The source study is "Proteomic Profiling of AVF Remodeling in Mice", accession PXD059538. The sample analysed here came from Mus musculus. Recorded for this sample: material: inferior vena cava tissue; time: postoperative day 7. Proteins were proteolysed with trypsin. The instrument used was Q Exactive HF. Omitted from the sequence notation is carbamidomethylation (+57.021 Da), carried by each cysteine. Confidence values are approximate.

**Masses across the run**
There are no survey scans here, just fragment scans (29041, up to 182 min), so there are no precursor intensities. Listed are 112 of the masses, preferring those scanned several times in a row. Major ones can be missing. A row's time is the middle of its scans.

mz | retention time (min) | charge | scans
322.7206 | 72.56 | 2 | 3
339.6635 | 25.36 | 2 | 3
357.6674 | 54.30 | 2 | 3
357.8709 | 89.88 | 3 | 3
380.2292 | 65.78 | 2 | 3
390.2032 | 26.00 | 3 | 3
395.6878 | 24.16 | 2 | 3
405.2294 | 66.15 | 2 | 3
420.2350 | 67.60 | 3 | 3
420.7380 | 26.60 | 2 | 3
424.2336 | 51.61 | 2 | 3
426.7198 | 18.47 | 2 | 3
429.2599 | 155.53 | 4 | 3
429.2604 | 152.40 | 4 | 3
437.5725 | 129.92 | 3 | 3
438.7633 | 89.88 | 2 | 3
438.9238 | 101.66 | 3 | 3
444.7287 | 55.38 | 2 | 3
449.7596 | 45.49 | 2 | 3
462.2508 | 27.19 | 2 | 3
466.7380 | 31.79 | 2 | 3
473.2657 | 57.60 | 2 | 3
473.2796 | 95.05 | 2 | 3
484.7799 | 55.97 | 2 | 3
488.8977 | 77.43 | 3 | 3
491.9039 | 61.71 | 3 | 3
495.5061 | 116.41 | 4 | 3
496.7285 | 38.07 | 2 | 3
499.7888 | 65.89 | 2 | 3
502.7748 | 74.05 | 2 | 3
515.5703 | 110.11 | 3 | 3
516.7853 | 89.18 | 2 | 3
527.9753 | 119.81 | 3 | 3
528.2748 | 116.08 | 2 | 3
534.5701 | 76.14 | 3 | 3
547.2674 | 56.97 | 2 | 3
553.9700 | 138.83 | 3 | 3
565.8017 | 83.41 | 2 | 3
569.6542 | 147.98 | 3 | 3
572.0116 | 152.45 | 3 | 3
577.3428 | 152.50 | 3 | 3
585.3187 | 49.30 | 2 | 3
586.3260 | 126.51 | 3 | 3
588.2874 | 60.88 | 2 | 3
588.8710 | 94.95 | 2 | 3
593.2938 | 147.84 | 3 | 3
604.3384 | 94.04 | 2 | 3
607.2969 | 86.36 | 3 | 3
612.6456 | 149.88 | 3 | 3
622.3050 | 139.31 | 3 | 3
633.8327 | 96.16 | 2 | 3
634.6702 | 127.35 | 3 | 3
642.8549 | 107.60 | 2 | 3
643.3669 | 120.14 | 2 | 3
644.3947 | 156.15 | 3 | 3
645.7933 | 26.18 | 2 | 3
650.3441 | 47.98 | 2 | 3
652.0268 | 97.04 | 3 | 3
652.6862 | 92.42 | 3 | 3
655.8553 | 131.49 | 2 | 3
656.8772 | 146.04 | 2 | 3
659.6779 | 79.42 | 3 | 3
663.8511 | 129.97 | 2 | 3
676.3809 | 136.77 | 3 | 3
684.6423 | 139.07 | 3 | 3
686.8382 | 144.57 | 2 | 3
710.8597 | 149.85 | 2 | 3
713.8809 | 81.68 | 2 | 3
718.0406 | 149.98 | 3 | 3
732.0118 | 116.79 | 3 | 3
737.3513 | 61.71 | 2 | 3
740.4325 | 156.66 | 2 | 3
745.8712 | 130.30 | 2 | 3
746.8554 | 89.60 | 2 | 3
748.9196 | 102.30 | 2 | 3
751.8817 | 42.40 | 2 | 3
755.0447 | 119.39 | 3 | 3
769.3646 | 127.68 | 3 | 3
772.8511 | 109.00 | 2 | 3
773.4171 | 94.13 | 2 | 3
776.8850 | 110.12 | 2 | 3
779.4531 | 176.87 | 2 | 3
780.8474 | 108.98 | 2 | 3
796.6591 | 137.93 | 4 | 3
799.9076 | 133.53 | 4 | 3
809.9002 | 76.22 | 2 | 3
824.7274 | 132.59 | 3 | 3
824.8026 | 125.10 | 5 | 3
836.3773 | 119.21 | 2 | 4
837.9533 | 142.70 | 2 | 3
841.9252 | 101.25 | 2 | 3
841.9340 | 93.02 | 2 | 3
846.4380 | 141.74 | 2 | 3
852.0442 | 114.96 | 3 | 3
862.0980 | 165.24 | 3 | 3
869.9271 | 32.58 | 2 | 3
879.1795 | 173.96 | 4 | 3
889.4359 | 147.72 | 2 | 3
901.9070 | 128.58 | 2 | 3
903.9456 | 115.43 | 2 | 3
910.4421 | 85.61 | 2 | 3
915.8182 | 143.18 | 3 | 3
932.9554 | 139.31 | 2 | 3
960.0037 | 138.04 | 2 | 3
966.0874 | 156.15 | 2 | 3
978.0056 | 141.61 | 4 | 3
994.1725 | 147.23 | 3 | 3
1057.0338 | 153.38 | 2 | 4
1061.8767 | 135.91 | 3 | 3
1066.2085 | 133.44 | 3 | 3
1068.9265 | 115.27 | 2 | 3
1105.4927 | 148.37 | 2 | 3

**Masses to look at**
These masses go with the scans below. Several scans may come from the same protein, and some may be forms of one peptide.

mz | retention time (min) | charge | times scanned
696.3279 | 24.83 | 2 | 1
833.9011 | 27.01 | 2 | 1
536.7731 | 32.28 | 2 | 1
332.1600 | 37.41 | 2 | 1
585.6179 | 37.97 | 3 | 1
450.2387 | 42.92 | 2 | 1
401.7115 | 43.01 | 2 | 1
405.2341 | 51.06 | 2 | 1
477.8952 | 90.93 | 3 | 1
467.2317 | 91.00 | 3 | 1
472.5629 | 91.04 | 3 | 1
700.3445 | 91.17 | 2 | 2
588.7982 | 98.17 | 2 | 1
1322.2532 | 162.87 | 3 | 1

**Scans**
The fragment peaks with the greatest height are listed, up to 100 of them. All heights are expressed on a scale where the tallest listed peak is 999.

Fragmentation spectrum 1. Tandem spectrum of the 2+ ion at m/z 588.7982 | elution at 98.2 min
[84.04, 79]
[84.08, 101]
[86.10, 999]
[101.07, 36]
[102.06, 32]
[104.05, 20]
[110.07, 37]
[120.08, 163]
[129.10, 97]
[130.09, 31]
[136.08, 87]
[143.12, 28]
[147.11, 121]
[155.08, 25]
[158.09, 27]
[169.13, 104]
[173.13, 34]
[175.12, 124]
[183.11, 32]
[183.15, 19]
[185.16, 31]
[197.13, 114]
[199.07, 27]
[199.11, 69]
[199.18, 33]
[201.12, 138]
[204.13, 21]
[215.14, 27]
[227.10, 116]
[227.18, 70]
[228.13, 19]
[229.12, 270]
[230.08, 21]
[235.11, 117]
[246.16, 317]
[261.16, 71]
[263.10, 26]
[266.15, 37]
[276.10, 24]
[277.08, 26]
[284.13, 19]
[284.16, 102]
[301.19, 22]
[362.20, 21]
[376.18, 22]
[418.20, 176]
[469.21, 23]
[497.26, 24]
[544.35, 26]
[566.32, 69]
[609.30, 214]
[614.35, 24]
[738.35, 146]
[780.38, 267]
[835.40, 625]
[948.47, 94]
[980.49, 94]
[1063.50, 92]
Annotated peaks: nothing assigned
Peptide: unknown

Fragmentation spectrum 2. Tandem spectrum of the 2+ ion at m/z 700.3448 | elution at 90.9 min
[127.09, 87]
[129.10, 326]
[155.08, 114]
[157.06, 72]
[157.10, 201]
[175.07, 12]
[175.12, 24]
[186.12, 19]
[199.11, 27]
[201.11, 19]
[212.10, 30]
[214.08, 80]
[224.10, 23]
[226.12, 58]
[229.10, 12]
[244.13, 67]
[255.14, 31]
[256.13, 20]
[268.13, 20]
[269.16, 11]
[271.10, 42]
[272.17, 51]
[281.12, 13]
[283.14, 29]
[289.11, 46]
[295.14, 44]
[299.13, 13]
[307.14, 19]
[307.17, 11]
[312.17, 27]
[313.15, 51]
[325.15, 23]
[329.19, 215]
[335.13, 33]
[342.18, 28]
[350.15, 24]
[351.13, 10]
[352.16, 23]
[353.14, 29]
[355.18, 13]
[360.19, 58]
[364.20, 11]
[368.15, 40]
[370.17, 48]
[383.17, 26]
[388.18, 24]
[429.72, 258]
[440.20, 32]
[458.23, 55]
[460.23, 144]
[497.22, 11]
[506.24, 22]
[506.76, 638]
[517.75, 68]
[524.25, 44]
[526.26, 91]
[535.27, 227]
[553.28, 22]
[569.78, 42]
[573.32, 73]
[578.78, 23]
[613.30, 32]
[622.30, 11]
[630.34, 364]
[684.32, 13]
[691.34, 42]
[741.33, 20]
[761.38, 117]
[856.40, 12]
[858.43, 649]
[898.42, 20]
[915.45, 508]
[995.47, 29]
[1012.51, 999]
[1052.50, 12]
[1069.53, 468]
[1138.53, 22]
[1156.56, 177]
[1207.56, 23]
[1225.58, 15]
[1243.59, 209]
Annotated peaks:
| m/z | ion |
|---|---|
| 127.09 | internal-GP-28 |
| 129.10 | a2 |
| 155.08 | internal-GP |
| 157.06 | internal-SS-18 |
| 157.10 | b2 |
| 175.07 | internal-SS |
| 175.12 | y1 |
| 201.11 | internal-PM-28 |
| 212.10 | internal-GPG |
| 226.12 | b3-18 |
| 229.10 | internal-PM |
| 244.13 | b3 |
| 255.14 | y2-17 |
| 272.17 | y2 |
| 299.13 | internal-SGPG |
| 312.17 | y3-17 |
| 313.15 | b4-18 |
| 329.19 | y3 |
| 360.19 | a5 |
| 370.17 | b5-18 |
| 383.17 | internal-PGPM |
| 388.18 | b5 |
| 429.72 | y8^2 |
| 440.20 | internal-PGPMG |
| 458.23 | y9^2 |
| 460.23 | y4 |
| 506.76 | y10^2 |
| 524.25 | b7-18 |
| 535.27 | y11^2 |
| 553.28 | internal-PGPMGL |
| 569.78 | y12-18^2 |
| 573.32 | y5 |
| 578.78 | y12^2 |
| 613.30 | y13-18^2 |
| 622.30 | y13^2 |
| 630.34 | y6 |
| 691.34 | prec-18^2 |
| 761.38 | y7 |
| 858.43 | y8 |
| 898.42 | y9-17 |
| 915.45 | y9 |
| 995.47 | y10-17 |
| 1012.51 | y10 |
| 1052.50 | y11-17 |
| 1069.53 | y11 |
| 1156.56 | y12 |
| 1207.56 | b14-18 |
| 1225.58 | b14 |
| 1243.59 | y13 |
Peptide: GVSSGPGPMGLMGPR
Confidence: 99%
Next best: nothing close

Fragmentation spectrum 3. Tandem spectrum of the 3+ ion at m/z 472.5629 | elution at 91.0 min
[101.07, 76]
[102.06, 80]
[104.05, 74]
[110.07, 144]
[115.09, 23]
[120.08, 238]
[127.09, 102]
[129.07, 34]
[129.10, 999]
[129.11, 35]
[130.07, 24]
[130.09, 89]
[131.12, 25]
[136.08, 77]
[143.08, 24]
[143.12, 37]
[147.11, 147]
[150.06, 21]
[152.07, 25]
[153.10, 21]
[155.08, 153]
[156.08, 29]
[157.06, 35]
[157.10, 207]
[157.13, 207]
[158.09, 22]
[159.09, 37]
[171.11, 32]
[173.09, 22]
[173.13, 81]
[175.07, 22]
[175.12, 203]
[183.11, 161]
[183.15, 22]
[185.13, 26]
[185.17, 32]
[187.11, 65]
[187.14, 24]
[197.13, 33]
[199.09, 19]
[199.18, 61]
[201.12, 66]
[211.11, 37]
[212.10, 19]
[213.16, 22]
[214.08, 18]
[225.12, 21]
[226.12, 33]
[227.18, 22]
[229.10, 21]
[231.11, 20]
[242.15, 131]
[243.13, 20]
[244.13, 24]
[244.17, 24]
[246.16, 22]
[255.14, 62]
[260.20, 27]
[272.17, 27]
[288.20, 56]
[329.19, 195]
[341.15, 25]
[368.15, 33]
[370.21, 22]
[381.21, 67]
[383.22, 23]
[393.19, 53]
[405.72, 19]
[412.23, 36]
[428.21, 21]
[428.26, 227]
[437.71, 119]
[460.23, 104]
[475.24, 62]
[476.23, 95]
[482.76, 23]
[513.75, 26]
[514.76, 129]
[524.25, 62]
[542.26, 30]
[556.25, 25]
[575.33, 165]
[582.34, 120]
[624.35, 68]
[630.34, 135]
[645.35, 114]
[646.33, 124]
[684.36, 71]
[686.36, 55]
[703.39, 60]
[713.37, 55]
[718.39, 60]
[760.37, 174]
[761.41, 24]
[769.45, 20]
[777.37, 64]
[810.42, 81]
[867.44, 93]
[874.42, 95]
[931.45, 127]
Relative to scan 2, this peptide measures about 15.99 Da heavier. The peaks in common include scan 2's b2, b3, y1, y2, y3, y4 and y6. Moved by the same mass, divided by the ion's charge: scan 2's y7 to 777.37, y8 to 874.42, y8^2 to 437.71, y9 to 931.45, y10^2 to 514.76.
Annotated peaks:
| m/z | ion |
|---|---|
| 104.05 | imm. M |
| 129.10 | a2 |
| 129.11 | imm. R |
| 157.10 | b2 |
| 158.09 | y1-17 |
| 175.12 | y1 |
| 212.10 | internal-GPG |
| 226.12 | b3-18 |
| 244.13 | b3 |
| 255.14 | y2-17 |
| 272.17 | y2 |
| 329.19 | y3 |
| 405.72 | y8-64^2 |
| 437.71 | y8^2 |
| 460.23 | y4 |
| 482.76 | y10-64^2 |
| 514.76 | y10^2 |
| 524.25 | b7-18 |
| 542.26 | b7 |
| 630.34 | y6 |
| 777.37 | y7 |
| 874.42 | y8 |
| 931.45 | y9 |
Peptide: GVSSGPGPM[+15.9949]GLMGPR
Confidence: 65%
Next best: GVSSGPGPMGLM[+15.9949]GPR (30%)

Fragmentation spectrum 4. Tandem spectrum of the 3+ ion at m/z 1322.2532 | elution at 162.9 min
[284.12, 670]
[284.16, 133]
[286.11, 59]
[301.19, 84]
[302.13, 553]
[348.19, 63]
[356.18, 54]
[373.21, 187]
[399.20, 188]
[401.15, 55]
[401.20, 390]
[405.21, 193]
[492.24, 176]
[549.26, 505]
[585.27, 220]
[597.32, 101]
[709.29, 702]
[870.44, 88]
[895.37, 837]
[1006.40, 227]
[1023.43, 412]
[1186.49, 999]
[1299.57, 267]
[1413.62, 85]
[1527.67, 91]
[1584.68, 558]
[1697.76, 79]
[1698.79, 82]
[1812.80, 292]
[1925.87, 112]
Annotated peaks:
| m/z | ion |
|---|---|
| 284.12 | b3-18 |
| 286.11 | internal-NNG |
| 302.13 | b3 |
| 348.19 | y3 |
| 373.21 | a4 |
| 399.20 | internal-LGNN |
| 401.20 | b4 |
| 405.21 | y4 |
| 492.24 | y5 |
| 549.26 | y6 |
| 597.32 | b6 |
| 709.29 | y7 |
| 870.44 | b8 |
| 895.37 | y8 |
| 1006.40 | y9-17 |
| 1023.43 | y9 |
| 1186.49 | y10 |
| 1299.57 | y11 |
| 1413.62 | y12 |
| 1527.67 | y13 |
| 1584.68 | y14 |
| 1697.76 | y15 |
| 1812.80 | y16 |
| 1925.87 | y17 |
Peptide: ATEVPVSWDSFNNGDCFILDLGNNIYQWCGSGSNK
Confidence: 99%
Next best: nothing close

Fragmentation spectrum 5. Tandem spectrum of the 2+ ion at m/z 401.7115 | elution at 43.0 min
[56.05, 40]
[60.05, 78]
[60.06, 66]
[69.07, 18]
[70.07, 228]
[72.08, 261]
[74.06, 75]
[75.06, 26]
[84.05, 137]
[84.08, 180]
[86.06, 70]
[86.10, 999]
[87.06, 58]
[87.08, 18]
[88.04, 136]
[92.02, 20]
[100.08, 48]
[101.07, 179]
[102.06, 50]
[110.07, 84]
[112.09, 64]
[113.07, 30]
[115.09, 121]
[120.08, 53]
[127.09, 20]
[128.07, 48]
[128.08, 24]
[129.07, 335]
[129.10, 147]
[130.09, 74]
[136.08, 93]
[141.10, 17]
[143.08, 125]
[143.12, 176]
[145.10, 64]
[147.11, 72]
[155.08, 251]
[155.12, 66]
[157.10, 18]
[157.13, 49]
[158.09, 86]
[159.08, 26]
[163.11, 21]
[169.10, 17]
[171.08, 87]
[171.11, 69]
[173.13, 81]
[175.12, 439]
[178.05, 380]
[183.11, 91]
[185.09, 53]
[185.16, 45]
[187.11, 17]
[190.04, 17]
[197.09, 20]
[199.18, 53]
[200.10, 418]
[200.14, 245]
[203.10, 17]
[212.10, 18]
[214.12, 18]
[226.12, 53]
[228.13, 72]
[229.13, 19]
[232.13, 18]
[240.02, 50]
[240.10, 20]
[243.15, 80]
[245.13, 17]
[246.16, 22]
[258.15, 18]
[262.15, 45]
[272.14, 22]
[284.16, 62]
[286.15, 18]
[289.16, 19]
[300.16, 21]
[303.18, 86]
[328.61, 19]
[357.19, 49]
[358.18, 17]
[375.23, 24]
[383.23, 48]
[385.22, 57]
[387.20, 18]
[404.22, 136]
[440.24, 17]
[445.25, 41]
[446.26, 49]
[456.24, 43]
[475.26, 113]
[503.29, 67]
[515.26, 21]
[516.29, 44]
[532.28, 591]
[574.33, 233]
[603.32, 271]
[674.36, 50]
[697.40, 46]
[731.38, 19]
Annotated peaks:
| m/z | ion |
|---|---|
| 74.06 | imm. T |
| 101.07 | a2 |
| 112.09 | imm. R-17 |
| 129.07 | b2 |
| 158.09 | y1-17 |
| 175.12 | y1 |
| 200.10 | b3 |
| 229.13 | y2-17 |
| 246.16 | y2 |
| 286.15 | y3-17 |
| 303.18 | y3 |
| 357.19 | y9-18^2 |
| 387.20 | y4-17 |
| 404.22 | y4 |
| 475.26 | y5 |
| 515.26 | y6-17 |
| 532.28 | y6 |
| 603.32 | y7 |
| 674.36 | y8 |
| 731.38 | y9 |
Peptide: AGAAGATGAR
Confidence: 99%
Next best: nothing close

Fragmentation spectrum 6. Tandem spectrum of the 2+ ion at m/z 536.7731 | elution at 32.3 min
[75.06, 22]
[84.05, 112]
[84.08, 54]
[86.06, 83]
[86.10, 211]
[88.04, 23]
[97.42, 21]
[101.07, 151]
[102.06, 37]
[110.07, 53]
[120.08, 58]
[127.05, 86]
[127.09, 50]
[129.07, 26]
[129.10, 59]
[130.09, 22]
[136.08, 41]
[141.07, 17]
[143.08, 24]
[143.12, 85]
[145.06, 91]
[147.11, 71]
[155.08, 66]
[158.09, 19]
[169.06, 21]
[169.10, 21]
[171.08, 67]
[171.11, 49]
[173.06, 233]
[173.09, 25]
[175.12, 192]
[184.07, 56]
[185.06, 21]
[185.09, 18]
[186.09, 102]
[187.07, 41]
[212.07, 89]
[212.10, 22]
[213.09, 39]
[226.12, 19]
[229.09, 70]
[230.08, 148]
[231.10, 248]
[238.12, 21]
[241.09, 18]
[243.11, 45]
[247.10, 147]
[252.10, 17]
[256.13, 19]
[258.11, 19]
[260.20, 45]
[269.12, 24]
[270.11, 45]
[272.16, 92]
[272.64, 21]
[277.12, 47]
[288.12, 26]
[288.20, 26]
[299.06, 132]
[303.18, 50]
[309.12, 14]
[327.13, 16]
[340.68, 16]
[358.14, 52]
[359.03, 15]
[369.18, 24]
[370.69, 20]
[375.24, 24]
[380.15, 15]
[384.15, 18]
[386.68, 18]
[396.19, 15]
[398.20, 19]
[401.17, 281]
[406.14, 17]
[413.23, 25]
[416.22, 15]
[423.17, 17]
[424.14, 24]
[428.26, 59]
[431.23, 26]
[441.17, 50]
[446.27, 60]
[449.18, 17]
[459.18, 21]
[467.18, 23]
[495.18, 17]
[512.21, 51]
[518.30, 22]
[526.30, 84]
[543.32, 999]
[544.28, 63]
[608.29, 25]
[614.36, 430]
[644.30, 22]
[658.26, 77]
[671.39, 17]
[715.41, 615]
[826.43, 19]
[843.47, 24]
Annotated peaks:
| m/z | ion |
|---|---|
| 84.05 | imm. Q-17 |
| 86.10 | imm. L/I |
| 88.04 | a1 |
| 101.07 | imm. Q |
| 145.06 | a2 |
| 155.08 | internal-TA-18 |
| 158.09 | y1-17 |
| 169.10 | internal-AP |
| 173.06 | b2 |
| 173.09 | internal-TA |
| 175.12 | y1 |
| 186.09 | internal-GQ |
| 212.07 | b3-18 |
| 230.08 | b3 |
| 238.12 | internal-PAS-18 |
| 243.11 | internal-GGQ |
| 256.13 | internal-PAS |
| 272.16 | y5^2 |
| 288.20 | y2 |
| 358.14 | b4 |
| 375.24 | y3 |
| 398.20 | internal-QTAP |
| 413.23 | y8-18^2 |
| 428.26 | y4-18 |
| 441.17 | b5-18 |
| 446.27 | y4 |
| 459.18 | b5 |
| 512.21 | b6-18 |
| 526.30 | y5-17 |
| 543.32 | y5 |
| 614.36 | y6 |
| 715.41 | y7 |
| 826.43 | y8-17 |
| 843.47 | y8 |
Peptide: DGGQTAPASIR
Confidence: 99%
Next best: nothing close

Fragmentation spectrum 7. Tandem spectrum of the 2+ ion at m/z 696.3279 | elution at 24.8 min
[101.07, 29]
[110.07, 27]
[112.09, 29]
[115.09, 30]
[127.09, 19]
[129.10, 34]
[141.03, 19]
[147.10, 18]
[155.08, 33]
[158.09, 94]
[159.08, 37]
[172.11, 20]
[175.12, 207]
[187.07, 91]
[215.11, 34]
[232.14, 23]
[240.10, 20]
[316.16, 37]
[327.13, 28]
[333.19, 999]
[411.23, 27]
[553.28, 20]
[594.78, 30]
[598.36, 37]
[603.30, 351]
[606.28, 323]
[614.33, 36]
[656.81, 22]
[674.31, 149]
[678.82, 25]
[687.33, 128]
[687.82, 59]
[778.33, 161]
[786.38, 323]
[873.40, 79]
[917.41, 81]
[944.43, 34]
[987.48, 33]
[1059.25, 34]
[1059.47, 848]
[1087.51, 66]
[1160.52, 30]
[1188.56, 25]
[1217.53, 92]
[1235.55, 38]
Annotated peaks:
| m/z | ion |
|---|---|
| 112.09 | imm. R-17 |
| 158.09 | y1-17 |
| 159.08 | a2 |
| 175.12 | y1 |
| 187.07 | b2 |
| 215.11 | y2-17 |
| 232.14 | y2 |
| 316.16 | y3-17 |
| 327.13 | b4-18 |
| 333.19 | y3 |
| 594.78 | y12-17^2 |
| 603.30 | y12^2 |
| 606.28 | y6 |
| 614.33 | b6 |
| 687.33 | prec-18^2 |
| 687.82 | prec-17^2 |
| 778.33 | y8 |
| 786.38 | b8 |
| 917.41 | y9-17 |
| 944.43 | b10 |
| 1059.47 | b11 |
| 1087.51 | y11-17 |
| 1160.52 | b12 |
| 1188.56 | y12-17 |
| 1217.53 | b13 |
Peptide: GETGLRGDTGN[+0.9840]TGR
Confidence: 99%
Next best: nothing close

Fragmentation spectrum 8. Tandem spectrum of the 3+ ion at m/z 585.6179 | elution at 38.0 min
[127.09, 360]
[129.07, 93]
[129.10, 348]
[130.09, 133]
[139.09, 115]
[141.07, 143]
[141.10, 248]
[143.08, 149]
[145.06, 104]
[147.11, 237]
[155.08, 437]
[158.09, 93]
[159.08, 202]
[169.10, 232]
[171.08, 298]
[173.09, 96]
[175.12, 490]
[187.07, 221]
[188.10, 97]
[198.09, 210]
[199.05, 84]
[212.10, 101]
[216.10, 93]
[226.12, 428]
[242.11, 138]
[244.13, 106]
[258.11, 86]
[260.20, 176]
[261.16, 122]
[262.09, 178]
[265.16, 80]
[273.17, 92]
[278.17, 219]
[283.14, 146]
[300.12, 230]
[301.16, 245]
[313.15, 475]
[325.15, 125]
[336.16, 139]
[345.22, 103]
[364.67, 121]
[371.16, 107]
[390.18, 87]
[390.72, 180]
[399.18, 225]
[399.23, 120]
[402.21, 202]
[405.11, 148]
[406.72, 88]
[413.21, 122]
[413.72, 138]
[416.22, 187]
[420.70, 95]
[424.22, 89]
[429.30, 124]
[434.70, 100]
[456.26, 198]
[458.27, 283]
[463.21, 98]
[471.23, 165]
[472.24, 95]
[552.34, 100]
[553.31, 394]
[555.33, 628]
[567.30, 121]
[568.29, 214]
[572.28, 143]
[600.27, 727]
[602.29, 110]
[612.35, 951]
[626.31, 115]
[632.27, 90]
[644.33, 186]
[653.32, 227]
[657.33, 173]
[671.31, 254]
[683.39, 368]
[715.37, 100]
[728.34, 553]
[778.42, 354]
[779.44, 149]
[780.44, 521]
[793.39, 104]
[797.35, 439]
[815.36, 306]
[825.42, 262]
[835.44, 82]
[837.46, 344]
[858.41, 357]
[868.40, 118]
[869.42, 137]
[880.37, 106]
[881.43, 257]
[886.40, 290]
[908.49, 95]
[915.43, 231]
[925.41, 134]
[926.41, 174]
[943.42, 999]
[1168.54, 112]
Annotated peaks: nothing assigned
Peptide: none found

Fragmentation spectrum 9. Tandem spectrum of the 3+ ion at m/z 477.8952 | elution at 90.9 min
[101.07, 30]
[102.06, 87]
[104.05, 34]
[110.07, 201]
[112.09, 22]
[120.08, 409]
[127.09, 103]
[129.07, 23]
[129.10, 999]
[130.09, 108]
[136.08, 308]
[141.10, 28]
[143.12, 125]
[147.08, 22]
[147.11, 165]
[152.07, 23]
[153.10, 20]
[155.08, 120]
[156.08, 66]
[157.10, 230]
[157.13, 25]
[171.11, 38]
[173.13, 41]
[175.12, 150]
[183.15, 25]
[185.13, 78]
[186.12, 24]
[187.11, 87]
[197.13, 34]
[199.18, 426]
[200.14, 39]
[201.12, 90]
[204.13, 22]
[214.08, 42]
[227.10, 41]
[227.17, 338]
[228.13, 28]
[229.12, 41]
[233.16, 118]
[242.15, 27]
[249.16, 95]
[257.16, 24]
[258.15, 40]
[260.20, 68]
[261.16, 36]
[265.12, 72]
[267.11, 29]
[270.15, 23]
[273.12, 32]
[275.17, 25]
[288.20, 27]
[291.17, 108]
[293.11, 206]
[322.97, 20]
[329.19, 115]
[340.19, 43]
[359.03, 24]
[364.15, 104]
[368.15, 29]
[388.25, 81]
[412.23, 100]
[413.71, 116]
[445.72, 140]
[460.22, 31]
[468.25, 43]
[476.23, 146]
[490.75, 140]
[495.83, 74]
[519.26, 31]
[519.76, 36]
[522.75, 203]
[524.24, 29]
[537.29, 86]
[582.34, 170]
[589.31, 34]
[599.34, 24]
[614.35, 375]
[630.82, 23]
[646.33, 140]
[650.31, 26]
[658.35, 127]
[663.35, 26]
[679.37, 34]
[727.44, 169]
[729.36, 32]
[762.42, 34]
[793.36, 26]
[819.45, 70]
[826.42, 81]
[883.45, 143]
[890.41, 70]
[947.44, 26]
Compared with scan 2, this peptide measures about 31.99 Da heavier. Shared peaks include that scan's b2, y1 and y3. Moved by the same mass, divided by the ion's charge: that scan's y7 to 793.36, y8 to 890.41, y8^2 to 445.72, y9 to 947.44, y10^2 to 522.75.
Annotated peaks:
| m/z | ion |
|---|---|
| 104.05 | imm. M |
| 112.09 | imm. R-17 |
| 129.10 | a2 |
| 157.10 | b2 |
| 175.12 | y1 |
| 329.19 | y3 |
| 412.23 | y4-64 |
| 413.71 | y8-64^2 |
| 445.72 | y8^2 |
| 476.23 | y4 |
| 490.75 | y10-64^2 |
| 522.75 | y10^2 |
| 524.24 | b7-18 |
| 582.34 | y6-64 |
| 589.31 | y5 |
| 646.33 | y6 |
| 793.36 | y7 |
| 826.42 | y8-64 |
| 883.45 | y9-64 |
| 890.41 | y8 |
| 947.44 | y9 |
Peptide: GVSSGPGPM[+15.9949]GLM[+15.9949]GPR
Confidence: 99%
Next best: nothing close

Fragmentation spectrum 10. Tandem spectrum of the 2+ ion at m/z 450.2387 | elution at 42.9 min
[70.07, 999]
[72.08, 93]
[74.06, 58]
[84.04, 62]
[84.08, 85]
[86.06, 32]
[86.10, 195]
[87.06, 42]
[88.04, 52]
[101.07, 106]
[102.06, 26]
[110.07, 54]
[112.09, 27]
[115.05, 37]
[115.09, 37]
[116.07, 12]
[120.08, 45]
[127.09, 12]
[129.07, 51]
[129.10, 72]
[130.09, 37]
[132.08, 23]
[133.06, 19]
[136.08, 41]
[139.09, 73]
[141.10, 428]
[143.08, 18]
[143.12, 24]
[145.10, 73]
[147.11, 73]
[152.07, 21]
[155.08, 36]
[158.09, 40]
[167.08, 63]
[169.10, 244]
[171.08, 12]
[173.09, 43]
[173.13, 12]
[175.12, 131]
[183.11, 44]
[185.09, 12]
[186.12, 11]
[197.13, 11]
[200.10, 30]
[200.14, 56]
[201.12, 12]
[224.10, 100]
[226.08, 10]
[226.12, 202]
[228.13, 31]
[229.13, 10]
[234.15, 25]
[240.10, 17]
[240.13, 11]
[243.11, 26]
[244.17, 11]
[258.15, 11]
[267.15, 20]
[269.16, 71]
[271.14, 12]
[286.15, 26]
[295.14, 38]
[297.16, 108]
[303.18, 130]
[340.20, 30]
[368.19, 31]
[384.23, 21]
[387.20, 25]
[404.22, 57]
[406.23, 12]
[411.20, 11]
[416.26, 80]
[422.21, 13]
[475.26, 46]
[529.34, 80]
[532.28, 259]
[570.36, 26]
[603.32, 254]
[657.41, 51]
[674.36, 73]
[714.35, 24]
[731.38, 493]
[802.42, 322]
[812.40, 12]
Compared with scan 5, the neutral mass is about 97.05 Da heavier. The peaks in common include scan 5's y1, y3, y4, y5, y6, y7, y8 and y9. Moved by the same mass: that scan's b2 to 226.12 (b3 here), b3 to 297.16 (b4 here).
Annotated peaks:
| m/z | ion |
|---|---|
| 70.07 | imm. P |
| 74.06 | imm. T |
| 101.07 | internal-AG-28 |
| 112.09 | imm. R-17 |
| 115.09 | internal-AA-28 |
| 129.07 | internal-AG |
| 141.10 | a2 |
| 143.08 | internal-AA |
| 145.10 | internal-AT-28 |
| 155.08 | internal-AT-18 |
| 158.09 | y1-17 |
| 169.10 | b2 |
| 173.09 | internal-AT |
| 175.12 | y1 |
| 200.10 | internal-AGA |
| 226.12 | b3 |
| 229.13 | y2-17 |
| 269.16 | a4 |
| 271.14 | internal-AGAA |
| 286.15 | y3-17 |
| 297.16 | b4 |
| 303.18 | y3 |
| 340.20 | a5 |
| 368.19 | b5 |
| 387.20 | y4-17 |
| 404.22 | y4 |
| 475.26 | y5 |
| 532.28 | y6 |
| 603.32 | y7 |
| 674.36 | y8 |
| 714.35 | y9-17 |
| 731.38 | y9 |
| 802.42 | y10 |
Peptide: PAGAAGATGAR
Confidence: 99%
Next best: nothing close

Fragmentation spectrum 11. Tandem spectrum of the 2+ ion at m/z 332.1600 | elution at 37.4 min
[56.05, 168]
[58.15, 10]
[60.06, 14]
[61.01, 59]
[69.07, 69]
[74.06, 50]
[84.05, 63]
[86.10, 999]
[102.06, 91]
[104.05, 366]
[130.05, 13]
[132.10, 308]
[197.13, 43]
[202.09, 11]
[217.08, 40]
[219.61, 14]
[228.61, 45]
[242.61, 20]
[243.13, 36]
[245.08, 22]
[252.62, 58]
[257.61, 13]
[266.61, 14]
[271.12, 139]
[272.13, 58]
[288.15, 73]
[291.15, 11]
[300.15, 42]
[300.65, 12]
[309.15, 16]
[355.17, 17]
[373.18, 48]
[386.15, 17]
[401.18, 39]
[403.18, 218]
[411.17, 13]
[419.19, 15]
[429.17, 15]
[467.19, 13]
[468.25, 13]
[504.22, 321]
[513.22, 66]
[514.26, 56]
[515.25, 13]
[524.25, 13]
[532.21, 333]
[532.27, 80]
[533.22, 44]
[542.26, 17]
Annotated peaks: nothing assigned
Peptide: no reliable match

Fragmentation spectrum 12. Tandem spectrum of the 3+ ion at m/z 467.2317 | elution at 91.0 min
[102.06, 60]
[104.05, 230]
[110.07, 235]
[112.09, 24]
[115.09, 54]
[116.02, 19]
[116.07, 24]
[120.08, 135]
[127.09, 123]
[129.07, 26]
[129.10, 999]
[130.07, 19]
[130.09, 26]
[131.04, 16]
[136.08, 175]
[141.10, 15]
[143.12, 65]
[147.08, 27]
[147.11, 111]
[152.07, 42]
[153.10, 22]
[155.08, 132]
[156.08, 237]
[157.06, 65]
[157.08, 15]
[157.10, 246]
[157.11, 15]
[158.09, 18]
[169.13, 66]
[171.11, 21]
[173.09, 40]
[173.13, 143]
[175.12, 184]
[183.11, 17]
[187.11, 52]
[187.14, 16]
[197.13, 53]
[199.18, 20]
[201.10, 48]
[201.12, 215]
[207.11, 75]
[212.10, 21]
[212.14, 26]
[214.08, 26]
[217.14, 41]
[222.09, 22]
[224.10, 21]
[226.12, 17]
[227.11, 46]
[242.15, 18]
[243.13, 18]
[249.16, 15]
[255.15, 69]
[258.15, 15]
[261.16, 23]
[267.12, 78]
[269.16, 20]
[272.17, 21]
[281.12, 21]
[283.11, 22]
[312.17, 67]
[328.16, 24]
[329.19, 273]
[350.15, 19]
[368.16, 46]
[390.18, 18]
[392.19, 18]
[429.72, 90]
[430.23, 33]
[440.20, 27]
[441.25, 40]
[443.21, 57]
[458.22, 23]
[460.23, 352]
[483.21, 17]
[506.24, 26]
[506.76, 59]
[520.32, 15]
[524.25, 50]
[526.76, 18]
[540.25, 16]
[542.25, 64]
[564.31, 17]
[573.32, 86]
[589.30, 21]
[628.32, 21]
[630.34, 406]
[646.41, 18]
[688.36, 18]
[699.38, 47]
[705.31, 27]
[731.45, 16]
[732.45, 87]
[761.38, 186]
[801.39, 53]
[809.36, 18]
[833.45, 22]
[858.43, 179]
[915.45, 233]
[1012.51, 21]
The same neutral mass as scan 2, at another charge and at about the same time. Recurring here: scan 2's y5, y6, y7, y8, y8^2, y9, y10 and y10^2.
Annotated peaks:
| m/z | ion |
|---|---|
| 104.05 | imm. M |
| 112.09 | imm. R-17 |
| 127.09 | internal-GP-28 |
| 129.10 | a2 |
| 143.12 | internal-GL-28 |
| 155.08 | internal-GP |
| 157.10 | b2 |
| 157.11 | y1-18 |
| 158.09 | y1-17 |
| 171.11 | internal-GL |
| 175.12 | y1 |
| 187.11 | internal-VS |
| 212.10 | internal-GPG |
| 226.12 | b3-18 |
| 255.15 | y2-17 |
| 272.17 | y2 |
| 312.17 | y3-17 |
| 329.19 | y3 |
| 429.72 | y8^2 |
| 440.20 | internal-PGPMG |
| 443.21 | y4-17 |
| 460.23 | y4 |
| 506.76 | y10^2 |
| 524.25 | b7-18 |
| 542.25 | b7 |
| 573.32 | y5 |
| 630.34 | y6 |
| 761.38 | y7 |
| 809.36 | b10-18 |
| 858.43 | y8 |
| 915.45 | y9 |
| 1012.51 | y10 |
Peptide: GVSSGPGPMGLMGPR
Confidence: 99%
Next best: nothing close

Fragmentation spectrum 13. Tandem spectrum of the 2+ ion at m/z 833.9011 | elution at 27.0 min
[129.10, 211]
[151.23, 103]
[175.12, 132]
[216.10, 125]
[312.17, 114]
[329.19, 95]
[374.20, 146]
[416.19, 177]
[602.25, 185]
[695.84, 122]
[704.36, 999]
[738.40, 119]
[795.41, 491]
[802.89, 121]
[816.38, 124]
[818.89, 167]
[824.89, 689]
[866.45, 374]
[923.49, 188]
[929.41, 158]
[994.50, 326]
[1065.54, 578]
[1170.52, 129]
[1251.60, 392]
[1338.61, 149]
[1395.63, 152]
Annotated peaks:
| m/z | ion |
|---|---|
| 175.12 | y1 |
| 312.17 | y3-17 |
| 329.19 | y3 |
| 416.19 | b4 |
| 602.25 | b6 |
| 695.84 | y16-17^2 |
| 704.36 | y16^2 |
| 795.41 | y9 |
| 824.89 | prec-18^2 |
| 866.45 | y10 |
| 929.41 | b11 |
| 994.50 | y12 |
| 1065.54 | y13 |
| 1170.52 | b14 |
| 1251.60 | y15 |
| 1338.61 | b16 |
| 1395.63 | b17 |
Peptide: SGDRGEAGAAGPSGPAGPR
Confidence: 99%
Next best: nothing close

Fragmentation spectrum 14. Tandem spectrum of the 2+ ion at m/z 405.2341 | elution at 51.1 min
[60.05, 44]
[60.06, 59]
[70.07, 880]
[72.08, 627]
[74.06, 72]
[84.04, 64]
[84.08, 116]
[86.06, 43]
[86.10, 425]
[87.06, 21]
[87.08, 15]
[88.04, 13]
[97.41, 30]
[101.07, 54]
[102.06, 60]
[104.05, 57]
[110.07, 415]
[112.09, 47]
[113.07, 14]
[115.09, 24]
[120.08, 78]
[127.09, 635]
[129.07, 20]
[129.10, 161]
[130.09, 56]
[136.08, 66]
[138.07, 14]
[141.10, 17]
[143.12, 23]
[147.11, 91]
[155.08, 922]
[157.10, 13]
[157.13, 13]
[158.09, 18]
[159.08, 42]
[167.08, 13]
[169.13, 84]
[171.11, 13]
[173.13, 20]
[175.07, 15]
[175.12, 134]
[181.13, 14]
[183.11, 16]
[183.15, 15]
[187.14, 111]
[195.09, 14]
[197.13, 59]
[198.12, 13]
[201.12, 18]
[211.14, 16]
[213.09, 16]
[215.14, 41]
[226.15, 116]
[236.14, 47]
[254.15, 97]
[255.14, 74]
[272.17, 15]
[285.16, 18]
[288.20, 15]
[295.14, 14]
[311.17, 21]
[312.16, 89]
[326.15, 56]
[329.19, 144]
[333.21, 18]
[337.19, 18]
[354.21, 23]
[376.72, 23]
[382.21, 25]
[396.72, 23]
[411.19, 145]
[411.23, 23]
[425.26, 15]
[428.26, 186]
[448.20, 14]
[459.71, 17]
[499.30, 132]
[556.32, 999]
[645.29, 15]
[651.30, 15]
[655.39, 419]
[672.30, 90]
Annotated peaks:
| m/z | ion |
|---|---|
| 70.07 | imm. P |
| 72.08 | imm. V |
| 101.07 | internal-GA-28 |
| 112.09 | imm. R-17 |
| 127.09 | a2 |
| 129.07 | internal-GA |
| 129.10 | internal-VG-28 |
| 143.12 | internal-AV-28 |
| 155.08 | b2 |
| 157.10 | internal-VG |
| 158.09 | y1-17 |
| 169.13 | internal-PV-28 |
| 171.11 | internal-AV |
| 175.12 | y1 |
| 197.13 | internal-PV |
| 226.15 | a3 |
| 236.14 | b3-18 |
| 254.15 | b3 |
| 255.14 | y2-17 |
| 272.17 | y2 |
| 285.16 | internal-GAVG |
| 311.17 | b4 |
| 312.16 | y3-17 |
| 329.19 | y3 |
| 354.21 | a5 |
| 376.72 | y8^2 |
| 382.21 | b5 |
| 396.72 | prec-17^2 |
| 411.23 | y4-17 |
| 428.26 | y4 |
| 499.30 | y5 |
| 556.32 | y6 |
| 655.39 | y7 |
Peptide: GPVGAVGPR
Confidence: 99%
Next best: nothing close

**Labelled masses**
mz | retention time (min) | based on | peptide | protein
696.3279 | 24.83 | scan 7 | GETGLRGDTGN[+0.9840]TGR | Col1a2
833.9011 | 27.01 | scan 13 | SGDRGEAGAAGPSGPAGPR | Col1a2
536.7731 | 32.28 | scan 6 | DGGQTAPASIR | Gsn
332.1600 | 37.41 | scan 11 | unknown | -
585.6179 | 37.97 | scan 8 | unknown | -
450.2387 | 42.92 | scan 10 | PAGAAGATGAR | Col1a2
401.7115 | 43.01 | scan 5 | AGAAGATGAR | Col1a2
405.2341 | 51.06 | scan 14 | GPVGAVGPR | Col1a2
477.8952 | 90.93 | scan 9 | GVSSGPGPM[+15.9949]GLM[+15.9949]GPR | Col1a2
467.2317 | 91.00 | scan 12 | GVSSGPGPMGLMGPR | Col1a2
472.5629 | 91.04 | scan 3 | GVSSGPGPM[+15.9949]GLMGPR (site uncertain) | Col1a2
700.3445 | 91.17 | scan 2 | GVSSGPGPMGLMGPR | Col1a2
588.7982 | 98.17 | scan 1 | unknown | -
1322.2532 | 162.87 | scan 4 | ATEVPVSWDSFNNGDCFILDLGNNIYQWCGSGSNK | Gsn

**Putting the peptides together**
- Scans 2, 3, 5, 7, 9, 10, 12, 13 and 14: 6 peptides of Collagen alpha-2(I) chain (Col1a2, Q01149). These scans cover residues 91-105, 338-348, 664-677, 696-714 and 994-1002 of its 1372 residues.
- Scans 4 and 6: 2 peptides of Gelsolin (Gsn, P13020). These scans cover residues 198-232 and 552-562 of its 780 residues.